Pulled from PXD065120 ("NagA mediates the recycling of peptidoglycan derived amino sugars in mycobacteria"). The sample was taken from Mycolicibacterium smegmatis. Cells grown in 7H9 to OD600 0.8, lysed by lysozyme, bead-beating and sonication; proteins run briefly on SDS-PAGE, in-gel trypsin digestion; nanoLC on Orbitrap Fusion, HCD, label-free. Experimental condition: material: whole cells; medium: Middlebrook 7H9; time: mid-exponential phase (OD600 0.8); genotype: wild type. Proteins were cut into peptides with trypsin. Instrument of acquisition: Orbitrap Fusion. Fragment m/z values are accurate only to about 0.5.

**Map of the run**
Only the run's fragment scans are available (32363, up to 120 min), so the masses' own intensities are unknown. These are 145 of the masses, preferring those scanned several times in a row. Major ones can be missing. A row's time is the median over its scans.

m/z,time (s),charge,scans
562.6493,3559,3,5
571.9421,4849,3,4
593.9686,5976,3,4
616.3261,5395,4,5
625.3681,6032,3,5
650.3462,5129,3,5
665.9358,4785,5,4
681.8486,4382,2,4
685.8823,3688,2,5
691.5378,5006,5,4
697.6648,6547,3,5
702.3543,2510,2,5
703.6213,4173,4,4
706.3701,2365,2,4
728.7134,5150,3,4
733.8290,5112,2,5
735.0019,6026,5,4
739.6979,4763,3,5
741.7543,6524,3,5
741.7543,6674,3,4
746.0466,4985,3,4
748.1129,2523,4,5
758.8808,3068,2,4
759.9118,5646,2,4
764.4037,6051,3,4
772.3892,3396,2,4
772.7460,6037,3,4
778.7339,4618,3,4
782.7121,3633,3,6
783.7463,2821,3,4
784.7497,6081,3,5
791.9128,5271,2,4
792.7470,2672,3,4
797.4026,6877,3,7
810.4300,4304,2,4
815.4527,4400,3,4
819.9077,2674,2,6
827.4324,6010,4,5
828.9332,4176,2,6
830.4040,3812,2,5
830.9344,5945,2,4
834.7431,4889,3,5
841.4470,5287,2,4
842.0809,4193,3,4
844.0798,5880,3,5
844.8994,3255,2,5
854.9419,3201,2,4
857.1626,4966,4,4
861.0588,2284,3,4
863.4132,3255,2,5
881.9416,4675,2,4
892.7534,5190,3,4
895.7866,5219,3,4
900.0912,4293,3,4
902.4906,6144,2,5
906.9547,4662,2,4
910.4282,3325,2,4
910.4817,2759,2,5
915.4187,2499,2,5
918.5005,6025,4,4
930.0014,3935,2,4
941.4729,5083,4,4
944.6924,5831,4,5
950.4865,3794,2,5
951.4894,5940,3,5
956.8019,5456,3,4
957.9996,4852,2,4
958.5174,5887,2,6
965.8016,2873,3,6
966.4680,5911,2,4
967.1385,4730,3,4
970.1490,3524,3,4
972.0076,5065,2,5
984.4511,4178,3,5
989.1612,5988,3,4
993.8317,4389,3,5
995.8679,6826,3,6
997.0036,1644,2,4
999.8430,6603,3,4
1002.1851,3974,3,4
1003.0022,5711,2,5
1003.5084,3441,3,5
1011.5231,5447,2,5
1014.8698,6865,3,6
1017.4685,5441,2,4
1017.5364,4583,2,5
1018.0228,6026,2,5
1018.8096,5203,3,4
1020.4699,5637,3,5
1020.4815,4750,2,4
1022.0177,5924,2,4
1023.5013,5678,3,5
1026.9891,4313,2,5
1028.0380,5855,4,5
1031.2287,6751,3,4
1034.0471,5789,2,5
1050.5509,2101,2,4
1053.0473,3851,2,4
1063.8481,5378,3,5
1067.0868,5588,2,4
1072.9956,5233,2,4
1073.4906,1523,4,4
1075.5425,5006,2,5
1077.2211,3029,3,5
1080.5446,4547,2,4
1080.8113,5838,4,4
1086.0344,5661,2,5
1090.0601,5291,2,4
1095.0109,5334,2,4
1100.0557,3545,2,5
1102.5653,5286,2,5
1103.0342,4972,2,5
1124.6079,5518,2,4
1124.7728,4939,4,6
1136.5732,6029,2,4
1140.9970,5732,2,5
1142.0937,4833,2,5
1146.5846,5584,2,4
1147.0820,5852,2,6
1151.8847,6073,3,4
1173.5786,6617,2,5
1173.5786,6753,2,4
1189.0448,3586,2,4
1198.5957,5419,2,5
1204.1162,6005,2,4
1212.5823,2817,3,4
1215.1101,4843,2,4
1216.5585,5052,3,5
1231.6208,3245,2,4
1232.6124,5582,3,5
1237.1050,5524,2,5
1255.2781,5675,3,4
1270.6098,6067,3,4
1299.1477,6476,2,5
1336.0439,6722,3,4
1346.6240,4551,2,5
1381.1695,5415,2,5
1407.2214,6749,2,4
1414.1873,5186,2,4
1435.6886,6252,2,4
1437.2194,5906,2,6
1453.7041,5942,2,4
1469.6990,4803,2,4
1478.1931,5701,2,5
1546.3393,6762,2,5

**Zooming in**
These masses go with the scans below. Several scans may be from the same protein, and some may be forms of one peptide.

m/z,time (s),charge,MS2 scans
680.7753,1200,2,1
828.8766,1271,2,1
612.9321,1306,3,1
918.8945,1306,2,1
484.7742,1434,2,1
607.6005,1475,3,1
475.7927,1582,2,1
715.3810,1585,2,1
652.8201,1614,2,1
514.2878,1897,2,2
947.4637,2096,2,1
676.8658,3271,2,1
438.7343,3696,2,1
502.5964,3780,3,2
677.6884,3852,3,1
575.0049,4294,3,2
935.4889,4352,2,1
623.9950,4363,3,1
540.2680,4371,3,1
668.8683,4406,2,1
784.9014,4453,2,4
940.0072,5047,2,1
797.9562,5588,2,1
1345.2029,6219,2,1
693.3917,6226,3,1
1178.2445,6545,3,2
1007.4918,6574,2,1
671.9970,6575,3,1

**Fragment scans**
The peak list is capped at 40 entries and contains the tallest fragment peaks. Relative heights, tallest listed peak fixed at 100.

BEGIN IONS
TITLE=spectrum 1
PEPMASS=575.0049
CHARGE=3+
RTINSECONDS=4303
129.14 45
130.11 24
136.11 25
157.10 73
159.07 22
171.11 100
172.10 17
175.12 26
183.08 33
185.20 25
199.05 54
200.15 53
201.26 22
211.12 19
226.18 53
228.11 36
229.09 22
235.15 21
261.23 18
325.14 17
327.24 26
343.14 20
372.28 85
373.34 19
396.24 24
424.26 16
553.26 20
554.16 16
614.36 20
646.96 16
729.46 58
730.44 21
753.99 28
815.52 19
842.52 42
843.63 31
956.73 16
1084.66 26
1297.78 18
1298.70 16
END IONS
Candidates:
  VVQVGGVEILDELPKK: 0.99
Source protein: Swt1-like HEPN domain-containing protein (MSMEI_1212, I7FFP8)
Assignments: a2 171.11; y3 372.28; y6 729.46; b2 199.05; y1-18 129.14; y7 842.52; y14-18^2 753.99; y9 1084.66; b3 327.24; y6+i 730.44; y5 614.36; y3+i 373.34; y12 1297.78; y12+i 1298.70

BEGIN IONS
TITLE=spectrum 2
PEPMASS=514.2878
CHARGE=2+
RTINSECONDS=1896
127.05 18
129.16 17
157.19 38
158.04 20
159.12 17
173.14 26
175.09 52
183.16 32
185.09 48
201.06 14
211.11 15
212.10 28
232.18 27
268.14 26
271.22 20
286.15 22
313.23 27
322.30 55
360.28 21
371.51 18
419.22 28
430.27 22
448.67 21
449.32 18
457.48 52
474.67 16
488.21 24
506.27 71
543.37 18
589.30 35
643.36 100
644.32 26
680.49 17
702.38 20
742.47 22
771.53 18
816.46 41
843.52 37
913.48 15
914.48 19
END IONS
Candidates:
  LATVHSPFR: 0.99
Source protein: L-carnitine dehydratase/bile acid-inducible protein F (MSMEI_4021, I7GCW5)
Assignments: y5 643.36; y4 506.27; y2 or y5^2 322.30; y1 175.09; b2 185.09; a2 157.19; y7 843.52; y3 419.22; b3-18 268.14; y5+i 644.32; y4-18 488.21; b3 286.15; y6 742.47; y8 914.48

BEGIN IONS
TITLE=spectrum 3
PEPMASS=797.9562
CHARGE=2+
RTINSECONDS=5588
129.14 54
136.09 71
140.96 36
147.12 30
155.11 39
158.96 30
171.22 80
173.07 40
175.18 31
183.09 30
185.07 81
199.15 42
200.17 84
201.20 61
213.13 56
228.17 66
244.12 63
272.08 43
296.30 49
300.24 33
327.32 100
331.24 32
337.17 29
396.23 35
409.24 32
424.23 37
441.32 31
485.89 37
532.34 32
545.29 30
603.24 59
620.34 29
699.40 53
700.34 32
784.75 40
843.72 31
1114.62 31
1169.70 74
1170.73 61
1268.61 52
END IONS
Compared with scan 1, the neutral mass is about 128.10 Da lighter. Recurring here: that scan's b2 and b3. Moved by the same mass: scan 1's y3 to 244.12 (y2 here), y12 to 1169.70 (y11 here).
Candidates:
  VVQVGGVEILDELPK: 0.90
Source protein: Swt1-like HEPN domain-containing protein (MSMEI_1212, I7FFP8)
Assignments: b3 327.32; a2 171.22; y11 1169.70; y2 244.12; y11+i 1170.73; y1-18 129.14; y12 1268.61; b2 199.15; b4-17 409.24; y1 147.12

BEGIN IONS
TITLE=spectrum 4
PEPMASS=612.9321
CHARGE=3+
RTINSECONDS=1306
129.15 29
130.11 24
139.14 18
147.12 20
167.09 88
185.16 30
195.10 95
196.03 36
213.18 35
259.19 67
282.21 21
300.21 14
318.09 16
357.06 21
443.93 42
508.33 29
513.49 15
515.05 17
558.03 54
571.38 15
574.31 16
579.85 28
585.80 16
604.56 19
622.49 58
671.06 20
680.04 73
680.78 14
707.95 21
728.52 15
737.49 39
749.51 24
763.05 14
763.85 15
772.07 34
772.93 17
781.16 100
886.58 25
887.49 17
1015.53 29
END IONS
Candidates:
  EM[+15.9949]SDDEVEHNRFNAK: 0.99
Source protein: Siderophore binding protein (MSMEG_5191, A0R2Q0)
Assignments: y13^2 781.16; y11^2 or b11^2 680.04; b2-18 259.19; y10^2 622.49; y9^2 558.03; y7^2 443.93; y12^2 737.49; y13-18^2 772.07; y8 1015.53; y8^2 508.33; y1-18 129.15; y7 886.58; y6 749.51; b11-18^2 or y11-18^2 671.06; y1 147.12; b2^2 139.14; y7+i 887.49; y12-18^2 728.52

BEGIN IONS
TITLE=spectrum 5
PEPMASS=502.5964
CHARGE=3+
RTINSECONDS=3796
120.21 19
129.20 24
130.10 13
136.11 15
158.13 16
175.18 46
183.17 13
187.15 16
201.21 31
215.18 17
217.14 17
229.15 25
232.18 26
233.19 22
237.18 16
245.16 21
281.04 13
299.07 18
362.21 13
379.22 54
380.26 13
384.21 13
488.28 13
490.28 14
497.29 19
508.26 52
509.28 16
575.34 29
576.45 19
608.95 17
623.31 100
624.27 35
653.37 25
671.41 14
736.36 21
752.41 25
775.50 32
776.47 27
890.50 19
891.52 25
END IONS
Candidates:
  LFVHSSVIDEFGR: 0.99
Source protein: [NADP+] succinate-semialdehyde dehydrogenase (MSMEG_2488, A0QV89)
Assignments: y5 623.31; y3 379.22; y4 508.26; y1 175.18; y5+i 624.27; y2 232.18; b6-18 653.37; b7-18 752.41; y6 736.36; imm F 120.21; b4 497.29; y4+i 509.28; y1-17 158.13; b6 671.41; y4-18 490.28; y3-17 362.21; y3+i 380.26

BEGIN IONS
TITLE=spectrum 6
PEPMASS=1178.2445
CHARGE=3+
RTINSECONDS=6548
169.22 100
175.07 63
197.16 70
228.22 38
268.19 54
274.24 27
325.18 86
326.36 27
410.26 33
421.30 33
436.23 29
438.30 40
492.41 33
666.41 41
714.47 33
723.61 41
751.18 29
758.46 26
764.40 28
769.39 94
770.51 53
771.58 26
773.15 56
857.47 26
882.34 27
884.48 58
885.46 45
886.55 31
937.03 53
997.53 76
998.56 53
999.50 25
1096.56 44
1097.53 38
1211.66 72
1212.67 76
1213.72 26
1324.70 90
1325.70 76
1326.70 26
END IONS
Candidates:
  GGEGGNDTELREDDVVQPVAGILDVLDNYAFVR: 0.90
Source protein: Transcription termination factor Rho (rho, I7G6F1)
Assignments: y6 769.39; y11 1324.70; y8 997.53; y11+i 1325.70; y10 1211.66; y1 175.07; y7 884.48; b15^2 773.15; y8+i 998.56; y6+i 770.51; y9 1096.56; b14^2 723.61; y9+i 1097.53; y4 492.41; y3 421.30; y2 274.24

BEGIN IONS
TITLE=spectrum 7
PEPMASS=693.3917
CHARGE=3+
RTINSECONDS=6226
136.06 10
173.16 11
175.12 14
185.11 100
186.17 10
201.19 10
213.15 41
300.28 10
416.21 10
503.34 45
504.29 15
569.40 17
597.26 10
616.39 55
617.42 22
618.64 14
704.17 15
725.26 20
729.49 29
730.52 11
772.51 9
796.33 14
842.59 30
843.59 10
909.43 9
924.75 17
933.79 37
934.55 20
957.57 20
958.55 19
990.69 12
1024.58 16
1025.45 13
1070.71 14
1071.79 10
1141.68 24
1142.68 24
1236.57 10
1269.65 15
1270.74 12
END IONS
Candidates:
  VLSGLDSHQAIDLLISQLR: 0.99
Source protein: Transcription termination factor Rho (rho, I7G6F1)
Assignments: a2 185.11; y5 616.39; y4 503.34; b2 213.15; y17^2 933.79; y7 842.59; y6 729.49; y10 1141.68; y5+i 617.42; y8 957.57; y17-18^2 924.75; y4+i 504.29; y11 1269.65; y12^2 704.17; y9 1070.71; y1 175.12; y11+i 1270.74; y6+i 730.52; y3 416.21; b12 1236.57; b3 300.28; y9+i 1071.79; y7+i 843.59

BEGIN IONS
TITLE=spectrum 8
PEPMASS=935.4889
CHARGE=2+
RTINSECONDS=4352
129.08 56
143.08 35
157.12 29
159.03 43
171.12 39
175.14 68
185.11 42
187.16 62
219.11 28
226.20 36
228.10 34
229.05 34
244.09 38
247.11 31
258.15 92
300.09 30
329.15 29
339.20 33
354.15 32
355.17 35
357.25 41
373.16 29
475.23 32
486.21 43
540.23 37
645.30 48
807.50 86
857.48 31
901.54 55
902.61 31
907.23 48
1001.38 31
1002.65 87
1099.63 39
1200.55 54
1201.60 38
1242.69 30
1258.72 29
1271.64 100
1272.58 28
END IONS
Candidates:
  SVAVEIATYEGPIHLDR: 0.99
Source protein: Swt1-like HEPN domain-containing protein (MSMEI_1212, I7FFP8)
Assignments: y11 1271.64; b3 258.15; y7 807.50; y1 175.14; b2 187.16; y10 1200.55; b5 486.21; a2 159.03; b4 357.25; y9 1099.63; y10+i 1201.60; y4 540.23; b4-18 339.20; y1-18 157.12; a4 329.15; y11+i 1272.58

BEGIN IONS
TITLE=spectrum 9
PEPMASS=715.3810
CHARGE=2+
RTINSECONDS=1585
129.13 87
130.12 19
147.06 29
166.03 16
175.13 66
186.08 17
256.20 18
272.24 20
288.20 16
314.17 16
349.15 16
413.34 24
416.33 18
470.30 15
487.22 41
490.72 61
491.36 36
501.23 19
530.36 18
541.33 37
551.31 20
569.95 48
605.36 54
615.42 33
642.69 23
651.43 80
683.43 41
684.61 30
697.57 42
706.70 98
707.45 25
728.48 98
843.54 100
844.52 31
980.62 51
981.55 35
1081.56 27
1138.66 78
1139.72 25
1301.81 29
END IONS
Candidates:
  KYGTHDLQAQLR: 0.99
Source protein: Swt1-like HEPN domain-containing protein (MSMEI_1212, I7FFP8)
Assignments: y7 843.54; parent-18^2 706.70; y6 728.48; y11^2 651.43; y10 1138.66; y1 175.13; y8^2 490.72; y8 980.62; y10^2 569.95; y4 487.22; y9^2 541.33; y8+i 981.55; y5 615.42; y7+i 844.52; y11 1301.81; y9 1081.56; y10+i 1139.72; y7-18^2 413.34; y3 416.33; y2 288.20; b3 349.15; y4-17 470.30

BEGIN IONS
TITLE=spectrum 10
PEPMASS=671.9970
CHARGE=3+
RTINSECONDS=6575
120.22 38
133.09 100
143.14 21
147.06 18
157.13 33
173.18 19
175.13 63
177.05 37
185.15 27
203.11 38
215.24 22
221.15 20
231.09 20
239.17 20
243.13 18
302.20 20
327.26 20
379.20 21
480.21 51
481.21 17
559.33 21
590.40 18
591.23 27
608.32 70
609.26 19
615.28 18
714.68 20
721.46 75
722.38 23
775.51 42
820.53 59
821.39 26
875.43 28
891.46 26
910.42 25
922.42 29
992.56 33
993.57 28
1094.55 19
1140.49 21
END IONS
Candidates:
  SDVSDEELFTAVLQTFGR: 0.99
Source protein: Swt1-like HEPN domain-containing protein (MSMEI_1212, I7FFP8)
Assignments: y6 721.46; y5 608.32; y1 175.13; y7 820.53; y4 480.21; imm F 120.22; b2 203.11; y1-18 157.13; y9 992.56; b8 875.43; b2-18 185.15; y5-17 591.23; y8 891.46; y7+i 821.39; y6+i 722.38; y3 379.20; b3 302.20; y5+i 609.26; y5-18 590.40; b6-18 615.28; y4+i 481.21

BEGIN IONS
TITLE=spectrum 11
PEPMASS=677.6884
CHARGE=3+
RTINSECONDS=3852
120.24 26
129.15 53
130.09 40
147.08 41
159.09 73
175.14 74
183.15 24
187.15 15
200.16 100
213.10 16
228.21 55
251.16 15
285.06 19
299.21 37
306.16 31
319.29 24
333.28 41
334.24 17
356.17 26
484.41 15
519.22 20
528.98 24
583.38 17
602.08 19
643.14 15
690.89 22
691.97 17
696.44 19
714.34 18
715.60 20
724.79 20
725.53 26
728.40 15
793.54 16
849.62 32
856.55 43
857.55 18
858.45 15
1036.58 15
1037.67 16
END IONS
Candidates:
  NLAFHLGGHINHSIWWK picked at isotope +1: 0.80
Source protein: Superoxide dismutase [Mn] (sodA, A0R652), if the peptide is right
Assignments: a2 200.16; imm W 159.09; b2 228.21; y1-18 129.15; y6 856.55; y2 333.28; y1 147.08; b3 299.21; b15^2 849.62; imm F 120.24; y13^3 528.98; b13-18^2 690.89; y12^2 724.79; y12-18^2 715.60; y3 519.22; b6 696.44; y9-18^2 or y15^3 602.08; y6+i 857.55; b5 583.38

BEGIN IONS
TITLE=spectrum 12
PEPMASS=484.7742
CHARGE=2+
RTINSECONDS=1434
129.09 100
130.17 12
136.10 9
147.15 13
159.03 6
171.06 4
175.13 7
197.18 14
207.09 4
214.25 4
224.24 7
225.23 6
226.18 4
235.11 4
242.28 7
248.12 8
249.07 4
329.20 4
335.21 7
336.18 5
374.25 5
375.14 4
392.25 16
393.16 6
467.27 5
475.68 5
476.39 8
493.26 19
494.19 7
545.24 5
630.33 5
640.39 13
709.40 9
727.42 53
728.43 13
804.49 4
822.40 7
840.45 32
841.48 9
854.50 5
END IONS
Candidates:
  KLSFTGSTK: 0.99
Source protein: [NADP+] succinate-semialdehyde dehydrogenase (MSMEG_2488, A0QV89)
Assignments: y1-18 129.09; y7 727.42; y8 840.45; y5 493.26; y4 392.25; y1 147.15; y6 640.39; y7+i 728.43; y8+i 841.48; y7-18 709.40; y2 248.12; y3 335.21; b2-18 224.24; b2 242.28; y5+i 494.19; y4+i 393.16; y4-18 374.25; b8-18 804.49; b3 329.20; a2 214.25

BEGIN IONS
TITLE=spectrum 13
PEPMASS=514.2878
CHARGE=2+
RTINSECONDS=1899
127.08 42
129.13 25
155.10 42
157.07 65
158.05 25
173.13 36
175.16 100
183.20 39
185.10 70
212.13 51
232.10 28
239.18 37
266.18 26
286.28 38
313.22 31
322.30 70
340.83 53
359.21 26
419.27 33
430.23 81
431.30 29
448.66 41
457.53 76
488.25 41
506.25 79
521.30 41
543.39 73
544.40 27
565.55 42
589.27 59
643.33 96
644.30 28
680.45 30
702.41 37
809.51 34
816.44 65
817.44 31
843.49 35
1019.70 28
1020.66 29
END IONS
The same precursor as scan 2 and at about the same time. Shared peaks include scan 2's b2, b3, y1, y3, y4, y5 and y7.
Candidates:
  LATVHSPFR: 0.99
Source protein: L-carnitine dehydratase/bile acid-inducible protein F (MSMEI_4021, I7GCW5)
Assignments: y1 175.16; y5 643.33; y4 506.25; b2 185.10; y2 322.30; a2 or y1-18 157.07; b3 286.28; y7 843.49; y3 419.27; y5+i 644.30

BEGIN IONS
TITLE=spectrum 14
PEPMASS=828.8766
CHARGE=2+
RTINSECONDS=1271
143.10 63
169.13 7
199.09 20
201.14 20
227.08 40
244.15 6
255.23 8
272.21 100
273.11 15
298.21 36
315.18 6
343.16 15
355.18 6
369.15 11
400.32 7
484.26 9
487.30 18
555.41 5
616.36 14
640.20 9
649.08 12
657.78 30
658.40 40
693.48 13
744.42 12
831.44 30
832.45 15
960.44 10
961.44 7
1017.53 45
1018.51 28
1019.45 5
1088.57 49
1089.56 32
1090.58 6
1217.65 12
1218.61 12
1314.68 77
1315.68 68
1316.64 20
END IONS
Candidates:
  AAEAPEAGESQESQPR: 0.99
Source protein: Transcription termination factor Rho (rho, I7G6F1)
Assignments: y2 or b3 272.21; y12 1314.68; y12+i 1315.68; b2 143.10; y10 1088.57; y9 1017.53; y10+i 1089.56; y7 831.44; y12^2 657.78; y9+i 1018.51; y4 487.30; b4 343.16; y7+i 832.45; y5 616.36; y13^2 693.48; y12-18^2 649.08; y11 1217.65; y6 744.42; y11+i 1218.61; y8 960.44; b7 640.20; y2-17 255.23; y8+i 961.44; y3 400.32; a3 244.15; a4 315.18

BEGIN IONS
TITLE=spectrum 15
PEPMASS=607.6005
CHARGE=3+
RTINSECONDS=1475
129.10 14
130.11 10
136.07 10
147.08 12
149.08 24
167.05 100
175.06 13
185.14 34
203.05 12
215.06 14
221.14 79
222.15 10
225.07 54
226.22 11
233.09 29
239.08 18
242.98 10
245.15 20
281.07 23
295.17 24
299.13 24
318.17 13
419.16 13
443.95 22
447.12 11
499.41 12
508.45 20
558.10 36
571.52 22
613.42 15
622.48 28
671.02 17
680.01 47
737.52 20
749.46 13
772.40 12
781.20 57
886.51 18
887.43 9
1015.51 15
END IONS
Against scan 4, the neutral mass is about 15.99 Da lighter. Shared peaks include that scan's y7, y7^2, y8, y8^2, y9^2, y10^2, y12^2 and y13^2.
Candidates:
  EMSDDEVEHNRFNAK: 0.99
Source protein: Siderophore binding protein (MSMEG_5191, A0R2Q0)
Assignments: y3^2 167.05; y13^2 781.20; y11^2 680.01; y9^2 558.10; a2 233.09; y10^2 622.48; y7^2 443.95; y8^2 508.45; y12^2 737.52; y7 886.51; y8 1015.51; y10-18^2 613.42; y1-18 129.10; y5^2 318.17; y6 749.46; y8-18^2 499.41; y1 147.08; b2-18 242.98; y7+i 887.43

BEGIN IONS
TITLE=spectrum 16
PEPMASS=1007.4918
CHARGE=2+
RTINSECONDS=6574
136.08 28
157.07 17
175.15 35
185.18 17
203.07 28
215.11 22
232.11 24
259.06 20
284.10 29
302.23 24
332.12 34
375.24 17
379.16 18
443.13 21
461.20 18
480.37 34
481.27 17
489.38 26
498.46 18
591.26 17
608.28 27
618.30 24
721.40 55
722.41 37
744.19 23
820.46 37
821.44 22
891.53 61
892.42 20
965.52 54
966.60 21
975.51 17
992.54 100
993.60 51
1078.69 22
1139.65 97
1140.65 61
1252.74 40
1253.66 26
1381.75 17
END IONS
Same neutral mass as scan 10, in a different charge state and at about the same time. Recurring here: scan 10's y1, y3, y4, y5, y6, y7, y8 and y9.
Candidates:
  SDVSDEELFTAVLQTFGR: 0.99
Source protein: Swt1-like HEPN domain-containing protein (MSMEI_1212, I7FFP8)
Assignments: y9 992.54; y10 1139.65; y10+i 1140.65; y8 891.53; y6 721.40; y9+i 993.60; y11 1252.74; y7 820.46; y1 175.15; y4 480.37; b3-18 284.10; b2 203.07; y5 608.28; y11+i 1253.66; y2 232.11; b3 302.23; b7-18 744.19; y2-17 215.11; y7+i 821.44; y8+i 892.42; y3 379.16; y5-17 591.26; y9-17 975.51; b2-18 185.18; y12 1381.75; y1-18 157.07

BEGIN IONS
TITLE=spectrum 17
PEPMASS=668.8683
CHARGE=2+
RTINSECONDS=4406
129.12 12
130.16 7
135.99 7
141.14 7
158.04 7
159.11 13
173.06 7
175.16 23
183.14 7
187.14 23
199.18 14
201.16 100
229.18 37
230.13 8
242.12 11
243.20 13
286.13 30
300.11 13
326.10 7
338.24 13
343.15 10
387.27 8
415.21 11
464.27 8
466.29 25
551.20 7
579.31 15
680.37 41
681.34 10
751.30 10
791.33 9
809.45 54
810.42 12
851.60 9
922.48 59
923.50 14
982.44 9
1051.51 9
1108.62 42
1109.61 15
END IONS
Candidates:
  LLQMTAQSFGLK: 0.90
Source protein: Swt1-like HEPN domain-containing protein (MSMEI_1212, I7FFP8)
Assignments: a2 199.18; y3-17 300.11; b3-17 338.24; y2-17 243.20; y1-18 129.12; y2-18 242.12; y9 982.44; y8 851.60; y4 464.27; y5 551.20

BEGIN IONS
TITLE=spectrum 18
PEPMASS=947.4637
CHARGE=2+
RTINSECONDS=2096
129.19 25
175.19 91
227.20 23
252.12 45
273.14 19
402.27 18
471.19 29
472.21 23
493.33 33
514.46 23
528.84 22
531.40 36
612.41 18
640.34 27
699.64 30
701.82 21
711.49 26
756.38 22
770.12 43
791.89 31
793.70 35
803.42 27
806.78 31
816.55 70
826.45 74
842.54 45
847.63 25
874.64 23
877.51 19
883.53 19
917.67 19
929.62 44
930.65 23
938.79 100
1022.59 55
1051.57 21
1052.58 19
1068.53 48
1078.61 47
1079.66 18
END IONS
Candidates:
  LLEHFADHDGLDEARR: 0.99
Source protein: Swt1-like HEPN domain-containing protein (MSMEI_1212, I7FFP8)
Assignments: parent-18^2 938.79; y1 175.19; b7 826.45; y7 816.55; y9 1068.53; b9 1078.61; y13^2 770.12; y4 531.40; b4 493.33; b5 640.34; b6 711.49; b2 227.20; y9-17 1051.57; b9+i 1079.66; a5 612.41; y3 402.27

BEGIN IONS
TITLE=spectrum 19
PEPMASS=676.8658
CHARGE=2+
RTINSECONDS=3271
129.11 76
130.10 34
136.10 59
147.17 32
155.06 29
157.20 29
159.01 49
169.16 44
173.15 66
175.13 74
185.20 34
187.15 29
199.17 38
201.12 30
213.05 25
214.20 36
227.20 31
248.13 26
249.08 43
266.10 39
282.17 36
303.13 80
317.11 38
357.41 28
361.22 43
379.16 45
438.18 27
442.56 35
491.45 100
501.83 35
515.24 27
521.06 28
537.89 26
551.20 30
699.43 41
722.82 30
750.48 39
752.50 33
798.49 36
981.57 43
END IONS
Candidates:
  LLQM[+15.9949]TAQSFGLK: 0.99
Source protein: Swt1-like HEPN domain-containing protein (MSMEI_1212, I7FFP8)
Assignments: y1-18 129.11; y7 750.48; y3 317.11; a2 199.17; y1 147.17; b2 227.20; y5 551.20

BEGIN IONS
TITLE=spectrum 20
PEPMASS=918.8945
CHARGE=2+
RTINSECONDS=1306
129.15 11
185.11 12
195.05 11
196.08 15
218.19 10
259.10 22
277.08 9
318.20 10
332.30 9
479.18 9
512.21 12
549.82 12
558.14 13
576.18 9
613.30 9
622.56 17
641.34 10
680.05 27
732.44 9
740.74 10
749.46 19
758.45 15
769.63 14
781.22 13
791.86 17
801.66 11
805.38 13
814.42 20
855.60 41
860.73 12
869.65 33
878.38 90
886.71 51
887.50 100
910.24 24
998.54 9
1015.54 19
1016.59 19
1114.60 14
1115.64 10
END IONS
Same neutral mass as scan 4, in a different charge state and at about the same time. Recurring here: scan 4's y6, y7, y8, y9^2, y10^2 and y13^2.
Candidates:
  EM[+15.9949]SDDEVEHNRFNAK: 0.99
Source protein: Siderophore binding protein (MSMEG_5191, A0R2Q0)
Assignments: y7 886.71; y11^2 or b11^2 680.05; parent-18^2 910.24; b2-18 259.10; y6 749.46; y8 1015.54; y10^2 622.56; y9 1114.60; y13^2 781.22; y9^2 558.14; y1-18 129.15; y2 218.19; y9+i 1115.64; y8-17 998.54; y3 332.30; b2 277.08; b5-18 576.18; b4 or y4 479.18; y6-17 732.44

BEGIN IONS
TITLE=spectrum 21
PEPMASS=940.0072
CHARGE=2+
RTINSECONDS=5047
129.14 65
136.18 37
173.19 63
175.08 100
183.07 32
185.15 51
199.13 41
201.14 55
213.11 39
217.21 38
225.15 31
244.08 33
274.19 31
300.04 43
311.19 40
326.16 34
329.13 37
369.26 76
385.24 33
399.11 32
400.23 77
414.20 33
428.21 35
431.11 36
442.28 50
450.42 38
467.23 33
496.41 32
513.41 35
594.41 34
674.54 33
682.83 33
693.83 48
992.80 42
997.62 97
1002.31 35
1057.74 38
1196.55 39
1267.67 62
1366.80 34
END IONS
Candidates:
  AALDAAVAAQPEFAALPPR: 0.90
Source protein: [NADP+] succinate-semialdehyde dehydrogenase (MSMEG_2488, A0QV89)
Assignments: y1 175.08; y9 997.62; y3 369.26; y12 1267.67; b5 442.28; y11 1196.55; b6 513.41; b7-18 594.41; y13 1366.80

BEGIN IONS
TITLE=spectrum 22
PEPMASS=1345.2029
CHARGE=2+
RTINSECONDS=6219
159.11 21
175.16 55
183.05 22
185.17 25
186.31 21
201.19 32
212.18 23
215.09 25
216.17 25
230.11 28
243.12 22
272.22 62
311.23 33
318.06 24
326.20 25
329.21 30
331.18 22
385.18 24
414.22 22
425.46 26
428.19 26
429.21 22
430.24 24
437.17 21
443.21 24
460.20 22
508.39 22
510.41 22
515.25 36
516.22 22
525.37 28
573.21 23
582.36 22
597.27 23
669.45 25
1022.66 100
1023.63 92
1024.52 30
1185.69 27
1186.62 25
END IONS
Candidates:
  GATVLTGGSAPSGPGFFYPPTVLSGVPR: 0.90
Source protein: [NADP+] succinate-semialdehyde dehydrogenase (MSMEG_2488, A0QV89)
Assignments: y10 1022.66; y2 272.22; y1 175.16; y5 515.25; b4-18 311.23; b4 329.21; b3 230.11; b6-18 525.37; y11 1185.69; y4 428.19; y11+i 1186.62; b3-18 212.18; a5 414.22; b7-18 582.36

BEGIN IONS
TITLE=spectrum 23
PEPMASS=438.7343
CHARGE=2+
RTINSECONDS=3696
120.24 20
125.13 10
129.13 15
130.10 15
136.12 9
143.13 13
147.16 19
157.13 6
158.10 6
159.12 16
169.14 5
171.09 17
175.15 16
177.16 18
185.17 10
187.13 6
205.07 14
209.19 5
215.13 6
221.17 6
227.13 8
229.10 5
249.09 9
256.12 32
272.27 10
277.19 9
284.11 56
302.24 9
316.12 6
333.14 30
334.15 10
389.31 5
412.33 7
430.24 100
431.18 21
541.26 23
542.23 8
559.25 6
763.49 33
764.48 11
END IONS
Candidates:
  LGFEPWK: 0.99
Source protein: Swt1-like HEPN domain-containing protein (MSMEI_1212, I7FFP8)
Assignments: y6 763.49; y2 333.14; y4-18 541.26; y1 147.16; b2 171.09; imm W 159.12; y1-17 130.10; y1-18 129.13; a2 143.13; y6+i 764.48; y3-18 412.33; y2-17 316.12; y4 559.25

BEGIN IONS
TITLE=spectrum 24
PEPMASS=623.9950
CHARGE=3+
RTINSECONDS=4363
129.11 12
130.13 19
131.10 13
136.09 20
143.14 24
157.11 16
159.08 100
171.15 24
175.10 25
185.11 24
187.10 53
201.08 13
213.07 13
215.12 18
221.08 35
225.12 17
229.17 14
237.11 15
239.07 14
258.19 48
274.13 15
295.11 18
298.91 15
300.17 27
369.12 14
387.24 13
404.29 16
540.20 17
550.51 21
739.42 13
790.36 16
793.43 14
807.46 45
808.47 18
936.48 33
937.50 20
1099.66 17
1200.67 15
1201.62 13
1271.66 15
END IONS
Same neutral mass as scan 8, in a different charge state and at about the same time. Shared peaks include scan 8's b2, b3, y1, y4, y7, y9, y10 and y11.
Candidates:
  SVAVEIATYEGPIHLDR: 0.99
Source protein: Swt1-like HEPN domain-containing protein (MSMEI_1212, I7FFP8)
Assignments: a2 159.08; b2 187.10; b3 258.19; y7 807.46; y8 936.48; b6^2 300.17; y1 175.10; y9^2 550.51; y8+i 937.50; imm Y 136.09; y7+i 808.47; y4 540.20; y9 1099.66; y7^2 404.29; y1-18 157.11; y11 1271.66; y10 1200.67; y10+i 1201.62

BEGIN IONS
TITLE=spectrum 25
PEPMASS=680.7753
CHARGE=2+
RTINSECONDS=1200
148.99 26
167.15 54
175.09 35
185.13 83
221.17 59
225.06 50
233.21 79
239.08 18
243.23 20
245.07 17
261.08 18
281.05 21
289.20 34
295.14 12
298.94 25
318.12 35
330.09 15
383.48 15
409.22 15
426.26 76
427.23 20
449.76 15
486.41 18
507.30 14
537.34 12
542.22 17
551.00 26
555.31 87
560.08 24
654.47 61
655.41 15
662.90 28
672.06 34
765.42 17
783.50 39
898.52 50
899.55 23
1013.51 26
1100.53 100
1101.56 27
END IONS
Compared with scan 15, this peptide measures about 460.24 Da lighter. Moved by the same mass, divided by the ion's charge: scan 15's y6 to 289.20 (y2 here), y7 to 426.26 (y3 here), y8 to 555.31 (y4 here), y11^2 to 449.76 (y7^2 here), y12^2 to 507.30 (y8^2 here).
Candidates:
  EMSDDEVEHNR: 0.99
Source protein: Siderophore binding protein (MSMEG_5191, A0R2Q0)
Assignments: y9 1100.53; y4 555.31; a2 233.21; y3 426.26; y5 654.47; y7 898.52; y6 783.50; y1 175.09; parent-18^2 672.06; y2 289.20; y9+i 1101.56; y8 1013.51; y9^2 551.00; y7+i 899.55; y3+i 427.23; b2-18 243.23; b2 261.08; y6-18 765.42; b3-18 330.09; y6-18^2 383.48; y3-17 409.22; y5+i 655.41; y7^2 449.76; y8^2 507.30; y4-18 537.34

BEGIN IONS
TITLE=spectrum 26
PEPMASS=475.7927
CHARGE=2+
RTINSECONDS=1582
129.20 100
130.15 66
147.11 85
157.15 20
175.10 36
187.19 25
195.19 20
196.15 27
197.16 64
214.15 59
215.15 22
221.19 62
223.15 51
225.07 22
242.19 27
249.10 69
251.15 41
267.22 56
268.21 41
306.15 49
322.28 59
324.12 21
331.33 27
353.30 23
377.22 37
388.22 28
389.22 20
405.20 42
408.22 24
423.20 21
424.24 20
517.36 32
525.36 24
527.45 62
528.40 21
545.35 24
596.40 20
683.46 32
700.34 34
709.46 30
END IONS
Candidates:
  QILAHLQK: 0.99
Source protein: Swt1-like HEPN domain-containing protein (MSMEI_1212, I7FFP8)
Assignments: y1-18 129.20; y1 147.11; a2 214.15; y6 709.46; y3 388.22; b2 242.19; y4 525.36; b5-18 545.35; b4-18 408.22; b2-17 225.07; y5 596.40

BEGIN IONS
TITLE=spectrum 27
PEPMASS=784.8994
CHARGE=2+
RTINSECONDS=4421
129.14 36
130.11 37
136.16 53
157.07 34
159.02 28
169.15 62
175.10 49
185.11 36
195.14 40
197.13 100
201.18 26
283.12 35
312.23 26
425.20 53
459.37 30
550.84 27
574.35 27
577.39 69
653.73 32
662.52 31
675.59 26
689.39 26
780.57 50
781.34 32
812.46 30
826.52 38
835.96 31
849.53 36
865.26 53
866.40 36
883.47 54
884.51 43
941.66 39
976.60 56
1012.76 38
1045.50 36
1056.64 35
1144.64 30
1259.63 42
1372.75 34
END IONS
Candidates:
  PVIDVDQLDDVANR: 0.99
Source protein: SnoaL-like domain-containing protein (MSMEI_2021, I7FZB7)
Assignments: b2 197.13; a2 169.15; b4 425.20; y1 175.10; y11 1259.63; y9 1045.50; y1-18 157.07; y12 1372.75; y4 459.37; y10 1144.64; y5 574.35; y6 689.39

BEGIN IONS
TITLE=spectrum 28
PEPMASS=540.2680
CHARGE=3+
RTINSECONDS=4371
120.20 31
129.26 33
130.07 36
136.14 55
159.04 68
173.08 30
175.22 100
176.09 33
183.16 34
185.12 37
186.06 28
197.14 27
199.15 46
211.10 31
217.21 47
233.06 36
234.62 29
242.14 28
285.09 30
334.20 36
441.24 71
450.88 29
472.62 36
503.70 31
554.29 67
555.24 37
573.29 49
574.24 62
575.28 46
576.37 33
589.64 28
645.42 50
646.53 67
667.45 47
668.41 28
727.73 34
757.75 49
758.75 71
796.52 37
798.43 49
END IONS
Candidates:
  ADM[+15.9949]LTGAFELLHER: 0.99
Source protein: [NADP+] succinate-semialdehyde dehydrogenase (MSMEG_2488, A0QV89)
Assignments: y1 175.22; y3 441.24; a2 159.04; y4 554.29; y5 667.45; y6 796.52; y7^2 472.62; b3 334.20; imm F 120.20; b11^2 589.64

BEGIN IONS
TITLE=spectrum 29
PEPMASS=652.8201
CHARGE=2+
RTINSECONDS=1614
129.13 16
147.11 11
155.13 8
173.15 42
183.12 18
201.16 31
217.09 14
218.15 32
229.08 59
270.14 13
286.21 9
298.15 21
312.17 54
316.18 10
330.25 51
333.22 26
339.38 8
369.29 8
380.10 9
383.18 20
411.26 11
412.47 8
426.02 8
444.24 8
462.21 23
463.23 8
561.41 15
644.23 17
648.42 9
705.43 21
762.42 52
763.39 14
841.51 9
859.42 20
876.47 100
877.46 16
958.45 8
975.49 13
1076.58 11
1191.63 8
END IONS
Candidates:
  LDTVNGGSVEDAK: 0.99
Source protein: Transcription termination factor Rho (rho, I7G6F1)
Assignments: y9 876.47; b2 229.08; b3-18 312.17; y8 762.42; b3 330.25; y2 218.15; a2 201.16; y3 333.22; y4 462.21; y7 705.43; y9-17 859.42; y1-18 129.13; y9+i 877.46; y5 561.41; y8+i 763.39; y10 975.49; y11 1076.58; b4-18 411.26; y1 147.11; y3-17 316.18; y6 648.42; y12 1191.63; y4-18 444.24; y4+i 463.23; y10-17 958.45

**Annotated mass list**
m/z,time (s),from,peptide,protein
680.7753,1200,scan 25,EMSDDEVEHNR,Siderophore binding protein (A0R2Q0)
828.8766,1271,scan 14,AAEAPEAGESQESQPR,rho
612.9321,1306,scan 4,EM[+15.9949]SDDEVEHNRFNAK,Siderophore binding protein (A0R2Q0)
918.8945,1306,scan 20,EM[+15.9949]SDDEVEHNRFNAK,Siderophore binding protein (A0R2Q0)
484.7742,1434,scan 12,KLSFTGSTK,[NADP+] succinate-semialdehyde dehydrogenase (A0QV89)
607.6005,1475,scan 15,EMSDDEVEHNRFNAK,Siderophore binding protein (A0R2Q0)
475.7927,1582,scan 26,QILAHLQK,Swt1-like HEPN domain-containing protein (I7FFP8)
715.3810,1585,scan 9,KYGTHDLQAQLR,Swt1-like HEPN domain-containing protein (I7FFP8)
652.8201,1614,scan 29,LDTVNGGSVEDAK,rho
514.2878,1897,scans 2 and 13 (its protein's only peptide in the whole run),LATVHSPFR,L-carnitine dehydratase/bile acid-inducible protein F (I7GCW5) (rests on one peptide)
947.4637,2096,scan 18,LLEHFADHDGLDEARR,Swt1-like HEPN domain-containing protein (I7FFP8)
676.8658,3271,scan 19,LLQM[+15.9949]TAQSFGLK,Swt1-like HEPN domain-containing protein (I7FFP8)
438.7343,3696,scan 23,LGFEPWK,Swt1-like HEPN domain-containing protein (I7FFP8)
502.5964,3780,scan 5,LFVHSSVIDEFGR,[NADP+] succinate-semialdehyde dehydrogenase (A0QV89)
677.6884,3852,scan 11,NLAFHLGGHINHSIWWK picked at isotope +1 (uncertain),"sodA, if the peptide is right"
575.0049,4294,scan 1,VVQVGGVEILDELPKK,Swt1-like HEPN domain-containing protein (I7FFP8)
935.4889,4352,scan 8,SVAVEIATYEGPIHLDR,Swt1-like HEPN domain-containing protein (I7FFP8)
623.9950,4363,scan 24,SVAVEIATYEGPIHLDR,Swt1-like HEPN domain-containing protein (I7FFP8)
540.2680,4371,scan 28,ADM[+15.9949]LTGAFELLHER,[NADP+] succinate-semialdehyde dehydrogenase (A0QV89)
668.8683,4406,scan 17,LLQMTAQSFGLK,Swt1-like HEPN domain-containing protein (I7FFP8)
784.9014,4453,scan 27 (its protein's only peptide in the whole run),PVIDVDQLDDVANR,SnoaL-like domain-containing protein (I7FZB7) (rests on one peptide)
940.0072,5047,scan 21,AALDAAVAAQPEFAALPPR,[NADP+] succinate-semialdehyde dehydrogenase (A0QV89)
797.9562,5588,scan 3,VVQVGGVEILDELPK,Swt1-like HEPN domain-containing protein (I7FFP8)
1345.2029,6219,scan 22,GATVLTGGSAPSGPGFFYPPTVLSGVPR,[NADP+] succinate-semialdehyde dehydrogenase (A0QV89)
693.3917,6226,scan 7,VLSGLDSHQAIDLLISQLR,rho
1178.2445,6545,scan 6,GGEGGNDTELREDDVVQPVAGILDVLDNYAFVR,rho
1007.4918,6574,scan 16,SDVSDEELFTAVLQTFGR,Swt1-like HEPN domain-containing protein (I7FFP8)
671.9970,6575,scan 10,SDVSDEELFTAVLQTFGR,Swt1-like HEPN domain-containing protein (I7FFP8)

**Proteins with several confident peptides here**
- Scans 1, 3, 8, 9, 10, 16, 17, 18, 19, 23, 24 and 26: 9 peptides of Swt1-like HEPN domain-containing protein (MSMEI_1212, I7FFP8). These scans cover residues 55-66, 121-136, 209-231, 239-267, 338-355 and 361-368 of its 373 residues.
- Scans 4, 15, 20 and 25: 2 peptides of Siderophore binding protein (MSMEG_5191, A0R2Q0). These scans cover residues 146-160 of its 173 residues.
- Scans 5, 12, 21, 22 and 28: 5 peptides of [NADP+] succinate-semialdehyde dehydrogenase (MSMEG_2488, A0QV89). These scans cover residues 55-73, 76-89, 232-240, 299-311 and 355-382 of its 486 residues.
- Scans 6, 7, 14 and 29: 4 peptides of Transcription termination factor Rho (rho, I7G6F1). These scans cover residues 193-208, 289-321, 377-389 and 644-662 of its 685 residues.